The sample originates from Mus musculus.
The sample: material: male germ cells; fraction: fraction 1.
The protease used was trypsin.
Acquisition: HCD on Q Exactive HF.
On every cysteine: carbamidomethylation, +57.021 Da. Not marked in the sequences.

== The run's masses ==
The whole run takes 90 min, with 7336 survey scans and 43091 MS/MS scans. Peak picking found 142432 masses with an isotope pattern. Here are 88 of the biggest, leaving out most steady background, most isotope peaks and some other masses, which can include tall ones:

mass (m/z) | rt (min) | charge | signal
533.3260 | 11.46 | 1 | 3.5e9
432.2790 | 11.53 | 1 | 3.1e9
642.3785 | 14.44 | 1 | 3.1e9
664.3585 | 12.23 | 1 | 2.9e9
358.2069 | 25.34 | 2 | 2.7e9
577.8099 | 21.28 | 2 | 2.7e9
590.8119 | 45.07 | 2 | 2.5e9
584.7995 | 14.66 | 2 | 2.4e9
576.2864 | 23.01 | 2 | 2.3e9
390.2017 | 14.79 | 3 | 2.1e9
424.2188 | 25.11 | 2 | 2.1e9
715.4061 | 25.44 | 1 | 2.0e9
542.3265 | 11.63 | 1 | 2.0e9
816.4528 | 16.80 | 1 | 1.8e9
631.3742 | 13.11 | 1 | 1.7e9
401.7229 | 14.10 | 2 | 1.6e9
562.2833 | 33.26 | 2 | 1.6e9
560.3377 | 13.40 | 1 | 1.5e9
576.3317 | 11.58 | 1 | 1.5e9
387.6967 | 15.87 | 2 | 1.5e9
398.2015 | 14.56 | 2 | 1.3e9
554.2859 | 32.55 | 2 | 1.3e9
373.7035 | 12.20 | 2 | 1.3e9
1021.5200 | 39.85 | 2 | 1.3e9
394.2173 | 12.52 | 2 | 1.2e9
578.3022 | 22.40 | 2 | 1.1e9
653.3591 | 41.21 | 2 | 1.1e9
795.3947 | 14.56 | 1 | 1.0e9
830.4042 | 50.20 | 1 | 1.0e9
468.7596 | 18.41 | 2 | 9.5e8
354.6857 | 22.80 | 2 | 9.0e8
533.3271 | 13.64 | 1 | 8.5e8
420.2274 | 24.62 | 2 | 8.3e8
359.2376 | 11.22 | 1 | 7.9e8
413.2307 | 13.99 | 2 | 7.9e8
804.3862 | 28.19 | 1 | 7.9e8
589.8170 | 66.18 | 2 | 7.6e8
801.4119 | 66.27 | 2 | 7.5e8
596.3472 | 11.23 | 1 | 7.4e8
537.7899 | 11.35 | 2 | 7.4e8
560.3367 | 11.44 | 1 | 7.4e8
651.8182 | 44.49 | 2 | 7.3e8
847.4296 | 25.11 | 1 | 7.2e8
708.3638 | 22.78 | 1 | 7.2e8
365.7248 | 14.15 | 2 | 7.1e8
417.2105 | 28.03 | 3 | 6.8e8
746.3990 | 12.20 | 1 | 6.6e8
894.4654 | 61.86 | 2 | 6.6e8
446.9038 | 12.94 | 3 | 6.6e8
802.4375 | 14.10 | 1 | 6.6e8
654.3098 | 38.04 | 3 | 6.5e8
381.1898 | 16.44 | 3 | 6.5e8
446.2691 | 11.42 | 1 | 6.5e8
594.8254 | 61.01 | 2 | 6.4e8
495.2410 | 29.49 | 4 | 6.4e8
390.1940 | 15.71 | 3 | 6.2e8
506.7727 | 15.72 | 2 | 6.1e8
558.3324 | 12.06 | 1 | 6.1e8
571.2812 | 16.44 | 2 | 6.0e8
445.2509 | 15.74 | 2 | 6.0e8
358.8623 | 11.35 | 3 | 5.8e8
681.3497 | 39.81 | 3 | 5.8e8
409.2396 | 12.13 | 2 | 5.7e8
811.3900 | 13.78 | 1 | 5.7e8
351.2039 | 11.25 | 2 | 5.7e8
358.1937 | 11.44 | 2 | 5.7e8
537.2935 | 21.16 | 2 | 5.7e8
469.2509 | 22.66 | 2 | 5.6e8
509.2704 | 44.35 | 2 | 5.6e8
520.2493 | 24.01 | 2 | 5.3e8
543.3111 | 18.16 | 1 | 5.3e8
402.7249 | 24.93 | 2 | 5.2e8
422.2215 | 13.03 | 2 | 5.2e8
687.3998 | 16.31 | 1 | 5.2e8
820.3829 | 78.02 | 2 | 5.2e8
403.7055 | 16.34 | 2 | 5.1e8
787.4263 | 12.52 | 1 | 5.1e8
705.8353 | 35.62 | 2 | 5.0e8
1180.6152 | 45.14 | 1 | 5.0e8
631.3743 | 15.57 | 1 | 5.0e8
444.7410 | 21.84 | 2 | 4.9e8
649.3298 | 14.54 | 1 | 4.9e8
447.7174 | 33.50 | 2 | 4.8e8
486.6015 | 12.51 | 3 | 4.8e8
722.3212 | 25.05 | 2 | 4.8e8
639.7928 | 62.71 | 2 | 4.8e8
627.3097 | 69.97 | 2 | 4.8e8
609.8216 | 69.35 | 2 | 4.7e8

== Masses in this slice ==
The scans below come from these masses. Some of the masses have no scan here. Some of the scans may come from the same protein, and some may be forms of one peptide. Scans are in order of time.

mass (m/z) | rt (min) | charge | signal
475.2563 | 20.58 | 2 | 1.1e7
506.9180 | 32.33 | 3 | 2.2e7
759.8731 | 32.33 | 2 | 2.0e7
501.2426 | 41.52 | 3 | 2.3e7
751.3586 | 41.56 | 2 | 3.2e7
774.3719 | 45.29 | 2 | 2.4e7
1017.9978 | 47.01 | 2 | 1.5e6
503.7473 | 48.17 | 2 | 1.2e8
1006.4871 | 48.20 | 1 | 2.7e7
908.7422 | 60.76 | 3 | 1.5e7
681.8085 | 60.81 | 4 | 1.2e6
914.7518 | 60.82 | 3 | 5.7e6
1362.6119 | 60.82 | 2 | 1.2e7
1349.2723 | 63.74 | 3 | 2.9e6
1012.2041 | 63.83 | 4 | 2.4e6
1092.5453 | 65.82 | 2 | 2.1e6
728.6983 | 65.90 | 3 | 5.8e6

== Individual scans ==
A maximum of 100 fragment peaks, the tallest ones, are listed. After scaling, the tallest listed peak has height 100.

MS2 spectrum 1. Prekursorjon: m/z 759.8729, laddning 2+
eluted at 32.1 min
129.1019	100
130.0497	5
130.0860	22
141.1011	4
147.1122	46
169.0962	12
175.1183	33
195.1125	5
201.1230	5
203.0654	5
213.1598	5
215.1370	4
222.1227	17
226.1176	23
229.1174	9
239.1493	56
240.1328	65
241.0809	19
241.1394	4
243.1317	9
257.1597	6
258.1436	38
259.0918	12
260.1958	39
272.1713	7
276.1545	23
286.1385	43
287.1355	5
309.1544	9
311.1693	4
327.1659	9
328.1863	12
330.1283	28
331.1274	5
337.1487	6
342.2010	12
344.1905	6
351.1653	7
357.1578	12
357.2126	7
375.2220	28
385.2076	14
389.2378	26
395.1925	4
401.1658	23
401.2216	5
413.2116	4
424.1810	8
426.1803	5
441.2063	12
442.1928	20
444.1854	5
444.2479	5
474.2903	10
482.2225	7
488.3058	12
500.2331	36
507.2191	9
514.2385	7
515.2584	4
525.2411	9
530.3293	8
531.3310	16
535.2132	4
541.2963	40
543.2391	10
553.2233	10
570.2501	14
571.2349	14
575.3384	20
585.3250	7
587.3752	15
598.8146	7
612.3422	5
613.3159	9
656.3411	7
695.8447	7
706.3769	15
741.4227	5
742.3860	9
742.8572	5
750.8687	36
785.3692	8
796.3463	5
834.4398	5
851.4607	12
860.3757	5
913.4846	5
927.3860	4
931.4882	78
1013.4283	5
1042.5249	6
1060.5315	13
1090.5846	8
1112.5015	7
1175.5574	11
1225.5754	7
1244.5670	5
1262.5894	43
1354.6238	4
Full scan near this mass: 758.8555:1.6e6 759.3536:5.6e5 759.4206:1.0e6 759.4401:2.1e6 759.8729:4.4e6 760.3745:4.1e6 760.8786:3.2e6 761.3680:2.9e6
Call: QKSDEPQMSVLEK (confidence 0.99)
Source protein: Germ cell nuclear acidic protein (Gcna, A0A1D9BZF0)
Peak identities:
129.1019 → y_1-H2O
130.0860 → y_1-NH3
147.1122 → y_1
203.0654 → SD internal
213.1598 → VL internal
215.1370 → LE-CO internal
226.1176 → PQ internal
239.1493 → b_2-H2O
240.1328 → b_2-NH3
243.1317 → LE internal
257.1597 → b_2
258.1436 → y_2-H2O
276.1545 → y_2
327.1659 → b_3-NH3
342.2010 → VLE internal
344.1905 → b_3
357.1578 → PQM internal
389.2378 → y_3
441.2063 → b_4-H2O
442.1928 → b_4-NH3
488.3058 → y_4
507.2191 → b_9-H2O++
570.2501 → b_5-H2O
571.2349 → b_5-NH3
575.3384 → y_5
656.3411 → PQMSVL internal
695.8447 → y_12++
706.3769 → y_6
750.8687 → p-H2O++
796.3463 → b_7-NH3
834.4398 → y_7
913.4846 → y_8-H2O
927.3860 → b_8-NH3
931.4882 → y_8
1013.4283 → b_9-H2O
1042.5249 → y_9-H2O
1060.5315 → y_9
1112.5015 → b_10-H2O
1175.5574 → y_10
1225.5754 → b_11-H2O
1244.5670 → y_11-H2O
1262.5894 → y_11
1354.6238 → b_12-H2O

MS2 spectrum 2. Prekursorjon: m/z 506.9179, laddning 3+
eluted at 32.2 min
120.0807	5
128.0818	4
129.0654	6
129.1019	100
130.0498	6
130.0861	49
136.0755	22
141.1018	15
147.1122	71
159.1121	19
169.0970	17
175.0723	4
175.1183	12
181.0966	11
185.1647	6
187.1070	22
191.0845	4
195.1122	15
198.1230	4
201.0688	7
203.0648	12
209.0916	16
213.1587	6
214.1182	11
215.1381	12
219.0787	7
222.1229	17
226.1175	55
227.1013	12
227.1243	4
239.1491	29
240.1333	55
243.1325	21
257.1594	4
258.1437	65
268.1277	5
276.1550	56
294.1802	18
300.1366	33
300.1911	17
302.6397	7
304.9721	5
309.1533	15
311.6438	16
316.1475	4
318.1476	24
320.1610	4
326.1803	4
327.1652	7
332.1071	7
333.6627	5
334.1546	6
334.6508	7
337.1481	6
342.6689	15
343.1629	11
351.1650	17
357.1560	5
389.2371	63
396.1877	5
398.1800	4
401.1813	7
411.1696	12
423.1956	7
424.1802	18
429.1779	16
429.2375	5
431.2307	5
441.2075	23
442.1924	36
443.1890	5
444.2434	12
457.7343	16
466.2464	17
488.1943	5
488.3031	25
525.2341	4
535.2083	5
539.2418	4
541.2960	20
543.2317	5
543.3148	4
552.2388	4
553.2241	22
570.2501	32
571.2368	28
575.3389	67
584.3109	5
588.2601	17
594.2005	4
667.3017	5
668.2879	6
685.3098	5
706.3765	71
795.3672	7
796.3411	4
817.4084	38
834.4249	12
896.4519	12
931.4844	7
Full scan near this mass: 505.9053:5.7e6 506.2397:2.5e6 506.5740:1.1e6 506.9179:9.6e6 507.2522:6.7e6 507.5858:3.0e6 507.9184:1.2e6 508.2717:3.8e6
The same neutral mass as scan 1, at another charge and at about the same time. Recurring here: scan 1's y_1, y_2, y_3, y_4, y_5, y_6, y_7 and y_8.
Call: QKSDEPQMSVLEK (confidence 0.99)
Source protein: Germ cell nuclear acidic protein (Gcna, A0A1D9BZF0)
Peak identities:
120.0807 → b_2-H2O++
129.1019 → y_1-H2O
130.0861 → y_1-NH3
147.1122 → y_1
159.1121 → SV-CO internal
169.0970 → SV-H2O internal
175.0723 → SD-CO internal
185.1647 → VL-CO internal
187.1070 → SV internal
191.0845 → MS-CO internal
198.1230 → PQ-CO internal
201.0688 → MS-H2O internal
203.0648 → SD internal
209.0916 → EP-H2O internal
213.1587 → VL internal
215.1381 → LE-CO internal
219.0787 → MS internal
226.1175 → PQ internal
227.1013 → EP internal
239.1491 → b_2-H2O
240.1333 → b_2-NH3
243.1325 → LE internal
257.1594 → b_2
258.1437 → y_2-H2O
276.1550 → y_2
300.1366 → MSV-H2O internal
300.1911 → SVL internal
318.1476 → MSV internal
326.1803 → b_3-H2O
327.1652 → b_3-NH3
332.1071 → SDE internal
334.1546 → b_6-H2O++
334.6508 → b_6-NH3++
343.1629 → b_6++
357.1560 → PQM internal
389.2371 → y_3
398.1800 → b_7-H2O++
431.2307 → MSVL internal
441.2075 → b_4-H2O
442.1924 → b_4-NH3
457.7343 → y_8-NH3++
466.2464 → y_8++
488.3031 → y_4
570.2501 → b_5-H2O
571.2368 → b_5-NH3
575.3389 → y_5
588.2601 → b_5
667.3017 → b_6-H2O
668.2879 → b_6-NH3
685.3098 → b_6
706.3765 → y_6
795.3672 → b_7-H2O
796.3411 → b_7-NH3
817.4084 → y_7-NH3
834.4249 → y_7
931.4844 → y_8

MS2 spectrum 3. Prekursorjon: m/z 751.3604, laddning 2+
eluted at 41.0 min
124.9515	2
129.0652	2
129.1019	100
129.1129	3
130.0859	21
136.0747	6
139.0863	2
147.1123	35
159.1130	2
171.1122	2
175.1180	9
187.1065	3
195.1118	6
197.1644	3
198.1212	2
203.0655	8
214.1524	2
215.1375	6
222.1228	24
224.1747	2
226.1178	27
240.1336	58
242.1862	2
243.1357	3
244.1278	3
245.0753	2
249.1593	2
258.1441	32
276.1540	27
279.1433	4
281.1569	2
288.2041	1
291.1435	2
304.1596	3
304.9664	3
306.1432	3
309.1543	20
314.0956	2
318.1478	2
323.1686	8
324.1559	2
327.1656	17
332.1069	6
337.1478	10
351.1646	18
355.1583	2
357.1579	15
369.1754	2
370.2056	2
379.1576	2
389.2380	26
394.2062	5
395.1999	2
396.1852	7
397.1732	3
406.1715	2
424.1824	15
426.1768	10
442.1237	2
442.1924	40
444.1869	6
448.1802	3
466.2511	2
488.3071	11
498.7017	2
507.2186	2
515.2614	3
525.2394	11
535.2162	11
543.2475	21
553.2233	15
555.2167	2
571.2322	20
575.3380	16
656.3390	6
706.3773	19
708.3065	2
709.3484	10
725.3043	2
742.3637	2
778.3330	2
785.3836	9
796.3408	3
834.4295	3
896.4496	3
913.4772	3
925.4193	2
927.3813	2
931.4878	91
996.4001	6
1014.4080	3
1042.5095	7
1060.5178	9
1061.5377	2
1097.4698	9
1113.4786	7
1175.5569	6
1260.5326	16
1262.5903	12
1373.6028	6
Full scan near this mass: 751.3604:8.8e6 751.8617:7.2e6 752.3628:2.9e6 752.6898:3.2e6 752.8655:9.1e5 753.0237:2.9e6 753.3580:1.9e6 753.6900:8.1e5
Compared with scan 1, this peptide measures about 17.02 Da lighter. Recurring here: that scan's y_4, y_5, y_6, y_7, y_8, y_9, y_10 and y_11. Moved by the same mass: scan 1's b_2 to 240.1336, b_3 to 327.1656.
Call: (-17.03)-QKSDEPQMSVLEK (confidence 0.99)
Source protein: Germ cell nuclear acidic protein (Gcna, A0A1D9BZF0)
Peak identities:
129.1019 → y_1-H2O
130.0859 → y_1-NH3
147.1123 → y_1
159.1130 → SV-CO internal
187.1065 → SV internal
198.1212 → PQ-CO internal
203.0655 → SD internal
222.1228 → b_2-H2O
226.1178 → PQ internal
240.1336 → b_2
245.0753 → DE internal
258.1441 → y_2-H2O
276.1540 → y_2
309.1543 → b_3-H2O
314.0956 → SDE-H2O internal
318.1478 → MSV internal
327.1656 → b_3
332.1069 → SDE internal
337.1478 → EPQ-H2O internal
355.1583 → EPQ internal
357.1579 → PQM internal
389.2380 → y_3
424.1824 → b_4-H2O
442.1924 → b_4
444.1869 → PQMS internal
466.2511 → y_8++
488.3071 → y_4
498.7017 → b_9-H2O++
553.2233 → b_5-H2O
571.2322 → b_5
575.3380 → y_5
656.3390 → PQMSVL internal
706.3773 → y_6
742.3637 → p-H2O++
778.3330 → b_7-H2O
796.3408 → b_7
834.4295 → y_7
913.4772 → y_8-H2O
927.3813 → b_8
931.4878 → y_8
996.4001 → b_9-H2O
1014.4080 → b_9
1042.5095 → y_9-H2O
1060.5178 → y_9
1113.4786 → b_10
1175.5569 → y_10
1262.5903 → y_11

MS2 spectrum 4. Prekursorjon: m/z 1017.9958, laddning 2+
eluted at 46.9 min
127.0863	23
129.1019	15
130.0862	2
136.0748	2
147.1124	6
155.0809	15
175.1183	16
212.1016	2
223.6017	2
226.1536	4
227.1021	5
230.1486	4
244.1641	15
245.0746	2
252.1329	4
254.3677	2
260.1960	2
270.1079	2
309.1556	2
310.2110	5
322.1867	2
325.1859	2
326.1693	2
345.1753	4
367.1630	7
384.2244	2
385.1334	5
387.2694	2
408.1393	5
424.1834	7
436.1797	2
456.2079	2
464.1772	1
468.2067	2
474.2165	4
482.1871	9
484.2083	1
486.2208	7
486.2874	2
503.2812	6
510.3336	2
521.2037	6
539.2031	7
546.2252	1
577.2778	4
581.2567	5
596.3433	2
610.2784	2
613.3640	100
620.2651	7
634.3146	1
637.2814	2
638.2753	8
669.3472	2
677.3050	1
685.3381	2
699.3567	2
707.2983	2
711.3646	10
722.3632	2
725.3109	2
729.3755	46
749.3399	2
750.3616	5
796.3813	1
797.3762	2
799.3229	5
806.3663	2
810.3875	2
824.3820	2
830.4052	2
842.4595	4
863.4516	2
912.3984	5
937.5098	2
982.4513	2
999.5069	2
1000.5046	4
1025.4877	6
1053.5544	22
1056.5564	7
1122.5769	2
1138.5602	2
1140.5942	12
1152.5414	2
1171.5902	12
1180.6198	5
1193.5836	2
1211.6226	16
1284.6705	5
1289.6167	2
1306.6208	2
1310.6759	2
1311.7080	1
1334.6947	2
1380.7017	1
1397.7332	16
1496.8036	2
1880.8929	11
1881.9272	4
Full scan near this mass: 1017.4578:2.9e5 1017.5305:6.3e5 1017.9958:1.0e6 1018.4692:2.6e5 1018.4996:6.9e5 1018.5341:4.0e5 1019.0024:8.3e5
Call: GPPGDDVSVASPNIPETGTPK (confidence 0.99)
Source protein: HBS1-like protein (Hbs1l, Q69ZS7)
Peak identities:
127.0863 → a_2
129.1019 → y_1-H2O
130.0862 → y_1-NH3
147.1124 → y_1
155.0809 → b_2
212.1016 → PN internal
226.1536 → y_2-H2O
227.1021 → PE internal
244.1641 → y_2
252.1329 → b_3
270.1079 → PGD internal
309.1556 → b_4
325.1859 → PNI internal
345.1753 → SVAS internal
367.1630 → PPGD internal
384.2244 → y_4-H2O
385.1334 → PGDD internal
424.1834 → b_5
482.1871 → PPGDD internal
486.2208 → PETGT internal
503.2812 → y_5
521.2037 → b_6-H2O
539.2031 → b_6
581.2567 → PPGDDV internal
610.2784 → a_7
620.2651 → b_7-H2O
638.2753 → b_7
699.3567 → y_14++
707.2983 → b_8-H2O
711.3646 → y_7-H2O
725.3109 → b_8
729.3755 → y_7
796.3813 → a_9
806.3663 → b_9-H2O
824.3820 → b_9
842.4595 → y_8
982.4513 → b_11
1053.5544 → y_10
1122.5769 → y_11-H2O
1140.5942 → y_11
1211.6226 → y_12
1289.6167 → b_14-NH3
1306.6208 → b_14
1310.6759 → y_13
1380.7017 → y_14-NH3
1397.7332 → y_14
1496.8036 → y_15
1880.8929 → y_19

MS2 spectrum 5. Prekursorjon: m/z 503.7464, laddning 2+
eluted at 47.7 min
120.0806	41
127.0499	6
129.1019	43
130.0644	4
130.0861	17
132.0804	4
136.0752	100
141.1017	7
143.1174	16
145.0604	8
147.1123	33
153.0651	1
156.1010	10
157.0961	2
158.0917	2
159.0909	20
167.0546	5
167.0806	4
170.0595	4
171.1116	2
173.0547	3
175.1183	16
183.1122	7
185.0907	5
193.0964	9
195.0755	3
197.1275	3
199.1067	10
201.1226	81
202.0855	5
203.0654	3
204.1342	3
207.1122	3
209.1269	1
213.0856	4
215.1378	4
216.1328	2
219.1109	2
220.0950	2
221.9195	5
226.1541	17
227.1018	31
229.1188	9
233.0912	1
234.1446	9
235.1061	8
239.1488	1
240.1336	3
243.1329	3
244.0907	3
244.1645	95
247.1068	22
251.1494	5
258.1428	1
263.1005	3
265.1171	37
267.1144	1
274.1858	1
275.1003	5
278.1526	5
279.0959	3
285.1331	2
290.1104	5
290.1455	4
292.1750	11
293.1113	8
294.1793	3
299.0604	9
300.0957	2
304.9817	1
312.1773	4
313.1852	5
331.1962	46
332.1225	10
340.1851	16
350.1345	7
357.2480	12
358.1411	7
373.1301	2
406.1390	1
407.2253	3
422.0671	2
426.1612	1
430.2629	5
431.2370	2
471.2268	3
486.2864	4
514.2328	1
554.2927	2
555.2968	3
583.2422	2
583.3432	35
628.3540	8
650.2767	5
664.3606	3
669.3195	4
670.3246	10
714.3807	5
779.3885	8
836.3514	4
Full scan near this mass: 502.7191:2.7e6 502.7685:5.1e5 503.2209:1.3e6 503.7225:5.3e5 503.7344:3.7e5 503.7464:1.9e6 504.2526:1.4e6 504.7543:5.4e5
Call: EYMPELPK (confidence 0.99)
Source protein: Germ cell nuclear acidic protein (Gcna, A0A1D9BZF0)
Peak identities:
129.1019 → y_1-H2O
130.0861 → y_1-NH3
136.0752 → immonium Y
147.1123 → y_1
226.1541 → y_2-H2O
244.1645 → y_2
265.1171 → a_2
275.1003 → b_2-H2O
292.1750 → y_5++
293.1113 → b_2
340.1851 → PEL internal
357.2480 → y_3
358.1411 → MPE internal
406.1390 → b_3-H2O
471.2268 → MPEL internal
486.2864 → y_4
583.3432 → y_5
714.3807 → y_6

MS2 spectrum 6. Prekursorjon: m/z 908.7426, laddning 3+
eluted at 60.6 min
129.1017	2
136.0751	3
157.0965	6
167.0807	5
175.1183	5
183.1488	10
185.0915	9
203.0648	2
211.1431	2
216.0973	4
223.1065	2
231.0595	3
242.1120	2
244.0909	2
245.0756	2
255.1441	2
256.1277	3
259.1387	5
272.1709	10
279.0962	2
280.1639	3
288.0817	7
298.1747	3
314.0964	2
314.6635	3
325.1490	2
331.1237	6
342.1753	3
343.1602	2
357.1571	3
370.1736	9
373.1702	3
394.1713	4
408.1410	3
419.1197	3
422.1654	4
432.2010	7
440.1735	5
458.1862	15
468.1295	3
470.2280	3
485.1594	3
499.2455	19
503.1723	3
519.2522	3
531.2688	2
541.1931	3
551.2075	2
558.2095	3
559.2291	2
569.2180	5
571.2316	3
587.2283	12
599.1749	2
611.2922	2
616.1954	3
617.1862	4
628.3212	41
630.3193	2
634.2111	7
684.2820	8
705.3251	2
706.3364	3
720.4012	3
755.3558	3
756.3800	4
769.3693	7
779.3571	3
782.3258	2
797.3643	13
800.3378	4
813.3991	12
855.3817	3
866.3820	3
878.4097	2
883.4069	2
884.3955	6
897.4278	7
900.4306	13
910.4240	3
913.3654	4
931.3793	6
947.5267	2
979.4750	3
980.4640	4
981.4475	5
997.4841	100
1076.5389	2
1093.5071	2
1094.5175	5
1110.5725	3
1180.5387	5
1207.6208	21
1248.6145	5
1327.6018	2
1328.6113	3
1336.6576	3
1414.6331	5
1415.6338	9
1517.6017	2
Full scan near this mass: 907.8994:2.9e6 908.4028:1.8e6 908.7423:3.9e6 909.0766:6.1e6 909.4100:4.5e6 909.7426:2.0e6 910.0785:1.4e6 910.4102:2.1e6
Call: GDSQDMPSLPGTSDEPIPSGQPVCPR (confidence 0.99)
Source protein: Germ cell nuclear acidic protein (Gcna, A0A1D9BZF0)
Peak identities:
157.0965 → PS-CO internal
167.0807 → PS-H2O internal
175.1183 → y_1
183.1488 → LP-CO internal
185.0915 → PS internal
203.0648 → DS internal
211.1431 → LP internal
216.0973 → SQ internal
242.1120 → PSG internal
244.0909 → QD internal
245.0756 → DE internal
255.1441 → y_2-NH3
256.1277 → PGT internal
272.1709 → y_2
280.1639 → PSL-H2O internal
298.1747 → PSL internal
314.6635 → y_5++
331.1237 → DSQ internal
343.1602 → PGTS internal
357.1571 → PVC internal
370.1736 → PSGQ internal
432.2010 → y_3
458.1862 → PGTSD internal
485.1594 → b_5-H2O
499.2455 → y_9++
503.1723 → b_5
531.2688 → y_4
587.2283 → PGTSDE internal
611.2922 → y_5-NH3
616.1954 → b_6-H2O
617.1862 → b_6-NH3
628.3212 → y_5
634.2111 → b_6
756.3800 → y_6
813.3991 → y_7
883.4069 → y_8-NH3
897.4278 → y_17++
900.4306 → y_8
913.3654 → b_9-H2O
931.3793 → b_9
979.4750 → y_9-H2O
980.4640 → y_9-NH3
997.4841 → y_9
1110.5725 → y_10
1207.6208 → y_11
1336.6576 → y_12
1517.6017 → b_15

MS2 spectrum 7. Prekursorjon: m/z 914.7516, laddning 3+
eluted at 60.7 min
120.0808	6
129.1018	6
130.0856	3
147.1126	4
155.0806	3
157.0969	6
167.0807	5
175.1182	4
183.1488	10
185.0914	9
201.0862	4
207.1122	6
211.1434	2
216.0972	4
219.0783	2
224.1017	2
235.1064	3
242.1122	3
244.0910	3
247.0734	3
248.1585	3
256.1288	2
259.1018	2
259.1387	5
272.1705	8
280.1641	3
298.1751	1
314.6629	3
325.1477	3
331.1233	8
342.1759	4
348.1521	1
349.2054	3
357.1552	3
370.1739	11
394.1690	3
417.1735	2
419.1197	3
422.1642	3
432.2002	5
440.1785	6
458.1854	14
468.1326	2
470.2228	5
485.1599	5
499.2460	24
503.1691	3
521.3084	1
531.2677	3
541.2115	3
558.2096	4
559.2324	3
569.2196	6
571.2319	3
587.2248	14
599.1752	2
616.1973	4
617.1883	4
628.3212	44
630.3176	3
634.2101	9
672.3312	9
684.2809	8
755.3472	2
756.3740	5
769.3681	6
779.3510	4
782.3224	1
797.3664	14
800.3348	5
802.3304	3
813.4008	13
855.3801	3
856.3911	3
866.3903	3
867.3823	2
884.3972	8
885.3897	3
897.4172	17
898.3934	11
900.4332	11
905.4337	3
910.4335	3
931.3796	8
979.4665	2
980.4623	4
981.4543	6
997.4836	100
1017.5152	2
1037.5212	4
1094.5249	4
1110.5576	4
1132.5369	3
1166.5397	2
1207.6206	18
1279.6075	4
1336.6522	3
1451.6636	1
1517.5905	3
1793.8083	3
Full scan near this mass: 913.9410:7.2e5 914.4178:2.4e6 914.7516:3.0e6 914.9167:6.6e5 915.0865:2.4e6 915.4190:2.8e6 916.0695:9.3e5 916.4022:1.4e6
Call: GDSQDMPSLP(+15.99)GTSDEPIPSGQPVCPR with an M+2 precursor (confidence 0.85)
Source protein: Germ cell nuclear acidic protein (Gcna, A0A1D9BZF0)
Peak identities:
157.0969 → PS-CO internal
167.0807 → PS-H2O internal
175.1182 → y_1
183.1488 → PI-CO internal
185.0914 → PS internal
211.1434 → PI internal
216.0972 → SQ internal
219.0783 → DM-CO internal
224.1017 → PSG-H2O internal
242.1122 → PSG internal
244.0910 → QD internal
247.0734 → DM internal
272.1705 → y_2
280.1641 → PSL-H2O internal
298.1751 → PSL internal
314.6629 → y_5++
331.1233 → DSQ internal
357.1552 → PVC internal
432.2002 → y_3
485.1599 → b_5-H2O
499.2460 → y_9++
503.1691 → b_5
531.2677 → y_4
616.1973 → b_6-H2O
617.1883 → b_6-NH3
628.3212 → y_5
634.2101 → b_6
756.3740 → y_6
813.4008 → y_7
900.4332 → y_8
931.3796 → b_9
979.4665 → y_9-H2O
980.4623 → y_9-NH3
997.4836 → y_9
1110.5576 → y_10
1207.6206 → y_11
1336.6522 → y_12

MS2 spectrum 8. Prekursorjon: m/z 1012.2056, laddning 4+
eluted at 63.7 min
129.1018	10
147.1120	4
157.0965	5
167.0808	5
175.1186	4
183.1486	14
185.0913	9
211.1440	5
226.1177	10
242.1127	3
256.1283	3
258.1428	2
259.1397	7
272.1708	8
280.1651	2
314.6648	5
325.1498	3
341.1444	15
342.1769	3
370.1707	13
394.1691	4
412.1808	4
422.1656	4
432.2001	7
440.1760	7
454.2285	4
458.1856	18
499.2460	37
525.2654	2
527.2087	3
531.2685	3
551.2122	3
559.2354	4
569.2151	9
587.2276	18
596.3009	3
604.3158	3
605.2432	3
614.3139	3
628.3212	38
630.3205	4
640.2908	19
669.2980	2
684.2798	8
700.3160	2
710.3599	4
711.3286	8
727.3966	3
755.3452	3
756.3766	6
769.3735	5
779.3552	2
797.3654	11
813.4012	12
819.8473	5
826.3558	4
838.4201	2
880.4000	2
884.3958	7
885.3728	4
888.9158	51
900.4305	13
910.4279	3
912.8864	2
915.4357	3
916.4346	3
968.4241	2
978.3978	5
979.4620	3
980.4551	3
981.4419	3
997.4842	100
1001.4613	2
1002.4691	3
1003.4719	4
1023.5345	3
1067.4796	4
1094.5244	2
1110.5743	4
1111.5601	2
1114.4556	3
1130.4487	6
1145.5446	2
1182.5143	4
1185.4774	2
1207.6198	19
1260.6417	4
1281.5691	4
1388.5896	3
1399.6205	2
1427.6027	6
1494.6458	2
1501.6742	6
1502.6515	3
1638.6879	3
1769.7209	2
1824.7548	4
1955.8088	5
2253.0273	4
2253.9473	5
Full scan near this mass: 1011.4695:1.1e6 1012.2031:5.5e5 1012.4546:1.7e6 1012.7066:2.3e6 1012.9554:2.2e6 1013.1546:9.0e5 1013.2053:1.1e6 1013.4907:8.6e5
Compared with scan 6, this peptide measures about 1321.59 Da heavier. The peaks in common include that scan's y_5++, y_6, y_7, y_8, y_9, y_9++, y_10 and y_11. Moved by the same mass: scan 6's b_5 to 1824.7548 (b_17 here), b_6 to 1955.8088 (b_18 here).
Call: ADPQDLADPQDRGDSQDMPSLPGTSDEPIPSGQPVCPR (confidence 0.99)
Source protein: Germ cell nuclear acidic protein (Gcna, A0A1D9BZF0)
Peak identities:
157.0965 → PS-CO internal
167.0808 → PS-H2O internal
175.1186 → y_1
183.1486 → LP-CO internal
185.0913 → PS internal
211.1440 → LP internal
226.1177 → PQ internal
242.1127 → PSG internal
256.1283 → a_3
272.1708 → y_2
314.6648 → y_5++
341.1444 → DPQ internal
370.1707 → PSGQ internal
394.1691 → b_4-H2O
412.1808 → b_4
432.2001 → y_3
454.2285 → PQDL internal
458.1856 → PGTSD internal
499.2460 → y_9++
525.2654 → PQDLA internal
527.2087 → b_5
531.2685 → y_4
587.2276 → PGTSDE internal
604.3158 → y_11++
628.3212 → y_5
640.2908 → b_6
711.3286 → b_7
756.3766 → y_6
813.4012 → y_7
826.3558 → b_8
888.9158 → y_17-NH3++
900.4305 → y_8
912.8864 → b_17++
978.3978 → b_18++
980.4551 → y_9-NH3
997.4842 → y_9
1110.5743 → y_10
1207.6198 → y_11
1494.6458 → b_14
1824.7548 → b_17
1955.8088 → b_18

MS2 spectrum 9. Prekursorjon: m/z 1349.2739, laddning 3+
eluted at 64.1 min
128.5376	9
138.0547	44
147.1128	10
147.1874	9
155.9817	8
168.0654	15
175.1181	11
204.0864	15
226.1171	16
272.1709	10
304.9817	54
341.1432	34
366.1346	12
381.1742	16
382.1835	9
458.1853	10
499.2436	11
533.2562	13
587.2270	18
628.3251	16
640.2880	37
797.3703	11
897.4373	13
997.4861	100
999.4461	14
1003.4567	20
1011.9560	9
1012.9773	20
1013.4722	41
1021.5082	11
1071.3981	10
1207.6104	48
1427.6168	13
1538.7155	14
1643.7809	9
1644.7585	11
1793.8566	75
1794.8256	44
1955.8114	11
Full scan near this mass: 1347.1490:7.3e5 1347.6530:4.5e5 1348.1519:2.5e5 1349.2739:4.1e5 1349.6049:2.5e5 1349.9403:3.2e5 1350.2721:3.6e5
Same neutral mass as scan 8, in a different charge state and at about the same time. Recurring here: that scan's b_6, b_18, y_1, y_2, y_5, y_9, y_9++ and y_11.
Call: ADPQDLADPQDRGDSQDMPSLPGTSDEPIPSGQPVCPR (confidence 0.60)
Source protein: Germ cell nuclear acidic protein (Gcna, A0A1D9BZF0), if the peptide is right
Peak identities:
175.1181 → y_1
226.1171 → PQ internal
272.1709 → y_2
341.1432 → DPQ internal
458.1853 → PGTSD internal
499.2436 → y_9++
587.2270 → PGTSDE internal
628.3251 → y_5
640.2880 → b_6
897.4373 → y_17++
997.4861 → y_9
1207.6104 → y_11
1538.7155 → y_14
1793.8566 → y_17
1955.8114 → b_18

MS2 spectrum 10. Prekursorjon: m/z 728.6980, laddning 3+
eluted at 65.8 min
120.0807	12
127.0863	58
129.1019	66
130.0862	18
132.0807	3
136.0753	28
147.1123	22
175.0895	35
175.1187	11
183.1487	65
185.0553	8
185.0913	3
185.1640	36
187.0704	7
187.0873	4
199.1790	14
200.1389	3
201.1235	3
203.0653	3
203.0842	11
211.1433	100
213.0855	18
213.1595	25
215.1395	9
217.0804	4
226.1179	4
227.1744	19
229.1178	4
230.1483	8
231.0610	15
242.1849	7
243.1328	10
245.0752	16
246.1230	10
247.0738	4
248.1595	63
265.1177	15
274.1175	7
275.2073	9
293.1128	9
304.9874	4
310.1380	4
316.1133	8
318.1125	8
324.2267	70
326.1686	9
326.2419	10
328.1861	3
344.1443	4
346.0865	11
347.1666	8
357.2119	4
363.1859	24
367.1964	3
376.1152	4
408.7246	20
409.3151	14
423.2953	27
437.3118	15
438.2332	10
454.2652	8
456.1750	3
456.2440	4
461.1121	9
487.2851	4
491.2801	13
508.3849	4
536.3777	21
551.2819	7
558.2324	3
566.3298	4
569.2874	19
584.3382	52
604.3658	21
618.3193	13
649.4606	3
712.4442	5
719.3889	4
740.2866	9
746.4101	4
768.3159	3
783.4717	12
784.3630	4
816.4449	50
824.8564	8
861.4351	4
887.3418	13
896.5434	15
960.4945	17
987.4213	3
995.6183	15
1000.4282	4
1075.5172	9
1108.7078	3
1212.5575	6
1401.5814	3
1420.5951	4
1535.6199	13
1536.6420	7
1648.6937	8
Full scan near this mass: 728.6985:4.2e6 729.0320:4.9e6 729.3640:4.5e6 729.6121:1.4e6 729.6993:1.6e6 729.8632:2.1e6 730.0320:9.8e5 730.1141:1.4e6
Call: LPLIVIDDDDDGSPDLKN(+0.98)TK (confidence 0.99)
Source protein: Germ cell nuclear acidic protein (Gcna, A0A1D9BZF0)
Peak identities:
129.1019 → y_1-H2O
130.0862 → y_1-NH3
147.1123 → y_1
183.1487 → a_2
185.0913 → SP internal
185.1640 → IV-CO internal
199.1790 → LI-CO internal
201.1235 → ID-CO internal
203.0653 → DD-CO internal
211.1433 → b_2
213.0855 → PD internal
213.1595 → IV internal
217.0804 → N(+0.98)T internal
227.1744 → LI internal
229.1178 → ID internal
230.1483 → y_2-H2O
231.0610 → DD internal
242.1849 → LK internal
248.1595 → y_2
324.2267 → b_3
326.1686 → PDL internal
326.2419 → LIV internal
328.1861 → VID internal
344.1443 → IDD internal
346.0865 → DDD internal
357.2119 → DLK internal
363.1859 → y_3
408.7246 → y_7++
409.3151 → a_4
423.2953 → PLIV internal
437.3118 → b_4
454.2652 → PDLK internal
461.1121 → DDDD internal
491.2801 → y_4
508.3849 → a_5
536.3777 → b_5
569.2874 → PDLKN(+0.98) internal
604.3658 → y_5
649.4606 → b_6
719.3889 → y_6
768.3159 → y_14++
816.4449 → y_7
824.8564 → y_15++
960.4945 → y_9
1075.5172 → y_10
1420.5951 → y_13
1535.6199 → y_14

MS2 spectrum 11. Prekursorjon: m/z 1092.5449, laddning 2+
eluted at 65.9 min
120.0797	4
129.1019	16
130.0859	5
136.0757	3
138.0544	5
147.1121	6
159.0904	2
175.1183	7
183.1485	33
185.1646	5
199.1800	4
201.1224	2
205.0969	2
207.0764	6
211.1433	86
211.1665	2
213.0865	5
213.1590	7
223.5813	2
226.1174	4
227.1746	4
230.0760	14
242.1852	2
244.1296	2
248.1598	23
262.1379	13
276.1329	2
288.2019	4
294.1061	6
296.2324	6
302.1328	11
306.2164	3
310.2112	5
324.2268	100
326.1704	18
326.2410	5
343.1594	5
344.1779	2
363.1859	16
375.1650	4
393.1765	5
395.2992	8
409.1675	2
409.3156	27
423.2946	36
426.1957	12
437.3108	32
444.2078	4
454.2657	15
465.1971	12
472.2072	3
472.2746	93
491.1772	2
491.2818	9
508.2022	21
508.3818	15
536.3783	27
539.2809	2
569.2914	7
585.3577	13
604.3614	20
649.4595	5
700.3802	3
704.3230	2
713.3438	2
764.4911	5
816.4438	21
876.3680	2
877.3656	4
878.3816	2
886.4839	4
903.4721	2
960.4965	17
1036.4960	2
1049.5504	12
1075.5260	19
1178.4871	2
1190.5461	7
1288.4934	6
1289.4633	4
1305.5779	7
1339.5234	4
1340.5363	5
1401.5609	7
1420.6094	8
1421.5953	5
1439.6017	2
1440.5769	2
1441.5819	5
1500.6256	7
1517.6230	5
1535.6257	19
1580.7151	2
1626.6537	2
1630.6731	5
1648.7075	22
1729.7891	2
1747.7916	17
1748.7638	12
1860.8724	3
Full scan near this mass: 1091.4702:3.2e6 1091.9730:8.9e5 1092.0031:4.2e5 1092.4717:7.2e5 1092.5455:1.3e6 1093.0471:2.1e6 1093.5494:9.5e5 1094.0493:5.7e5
The same neutral mass as scan 10, at another charge and at about the same time. Recurring here: that scan's y_3, y_4, y_5, y_7, y_9, y_10, y_13 and y_14.
Call: LPLIVIDDDDDGSPDLKN(+0.98)TK (confidence 0.99)
Source protein: Germ cell nuclear acidic protein (Gcna, A0A1D9BZF0)
Peak identities:
129.1019 → y_1-H2O
130.0859 → y_1-NH3
147.1121 → y_1
183.1485 → a_2
185.1646 → IV-CO internal
199.1800 → LI-CO internal
211.1433 → b_2
213.0865 → PD internal
213.1590 → IV internal
227.1746 → LI internal
242.1852 → LK internal
244.1296 → KN(+0.98) internal
248.1598 → y_2
296.2324 → a_3
306.2164 → b_3-H2O
324.2268 → b_3
326.1704 → PDL internal
326.2410 → LIV internal
363.1859 → y_3
409.3156 → a_4
423.2946 → PLIV internal
437.3108 → b_4
454.2657 → PDLK internal
491.2818 → y_4
508.3818 → a_5
536.3783 → b_5
569.2914 → PDLKN(+0.98) internal
604.3614 → y_5
649.4595 → b_6
764.4911 → b_7
816.4438 → y_7
903.4721 → y_8
960.4965 → y_9
1075.5260 → y_10
1190.5461 → y_11
1305.5779 → y_12
1420.6094 → y_13
1517.6230 → y_14-H2O
1535.6257 → y_14
1580.7151 → b_15
1648.7075 → y_15
1729.7891 → y_16-H2O
1747.7916 → y_16
1860.8724 → y_17

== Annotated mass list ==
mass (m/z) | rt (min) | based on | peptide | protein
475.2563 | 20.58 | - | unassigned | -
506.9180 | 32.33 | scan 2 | QKSDEPQMSVLEK | Gcna
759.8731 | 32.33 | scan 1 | QKSDEPQMSVLEK | Gcna
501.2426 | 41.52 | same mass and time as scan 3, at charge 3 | (-17.03)-QKSDEPQMSVLEK | Gcna
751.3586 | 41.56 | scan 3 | (-17.03)-QKSDEPQMSVLEK | Gcna
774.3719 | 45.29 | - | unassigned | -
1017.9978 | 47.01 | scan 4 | GPPGDDVSVASPNIPETGTPK | Hbs1l
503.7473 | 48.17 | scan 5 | EYMPELPK | Gcna
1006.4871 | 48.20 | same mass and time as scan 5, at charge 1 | EYMPELPK | Gcna
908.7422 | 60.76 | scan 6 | GDSQDMPSLPGTSDEPIPSGQPVCPR | Gcna
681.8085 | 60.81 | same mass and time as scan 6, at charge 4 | GDSQDMPSLPGTSDEPIPSGQPVCPR | Gcna
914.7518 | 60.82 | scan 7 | GDSQDMPSLP(+15.99)GTSDEPIPSGQPVCPR with an M+2 precursor | Gcna
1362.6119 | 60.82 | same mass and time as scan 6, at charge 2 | GDSQDMPSLPGTSDEPIPSGQPVCPR | Gcna
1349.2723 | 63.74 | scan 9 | ADPQDLADPQDRGDSQDMPSLPGTSDEPIPSGQPVCPR (uncertain) | Gcna, if the peptide is right
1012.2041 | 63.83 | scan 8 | ADPQDLADPQDRGDSQDMPSLPGTSDEPIPSGQPVCPR | Gcna
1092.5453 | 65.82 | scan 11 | LPLIVIDDDDDGSPDLKN(+0.98)TK | Gcna
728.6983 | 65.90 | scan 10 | LPLIVIDDDDDGSPDLKN(+0.98)TK | Gcna

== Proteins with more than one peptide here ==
- Scans 1, 2, 3, 5, 6, 7, 8, 10 and 11: 5 peptides of Germ cell nuclear acidic protein (Gcna, A0A1D9BZF0). These scans cover residues 53-60, 106-138 and 435-472 of its 507 residues. Scan 9 may belong here too.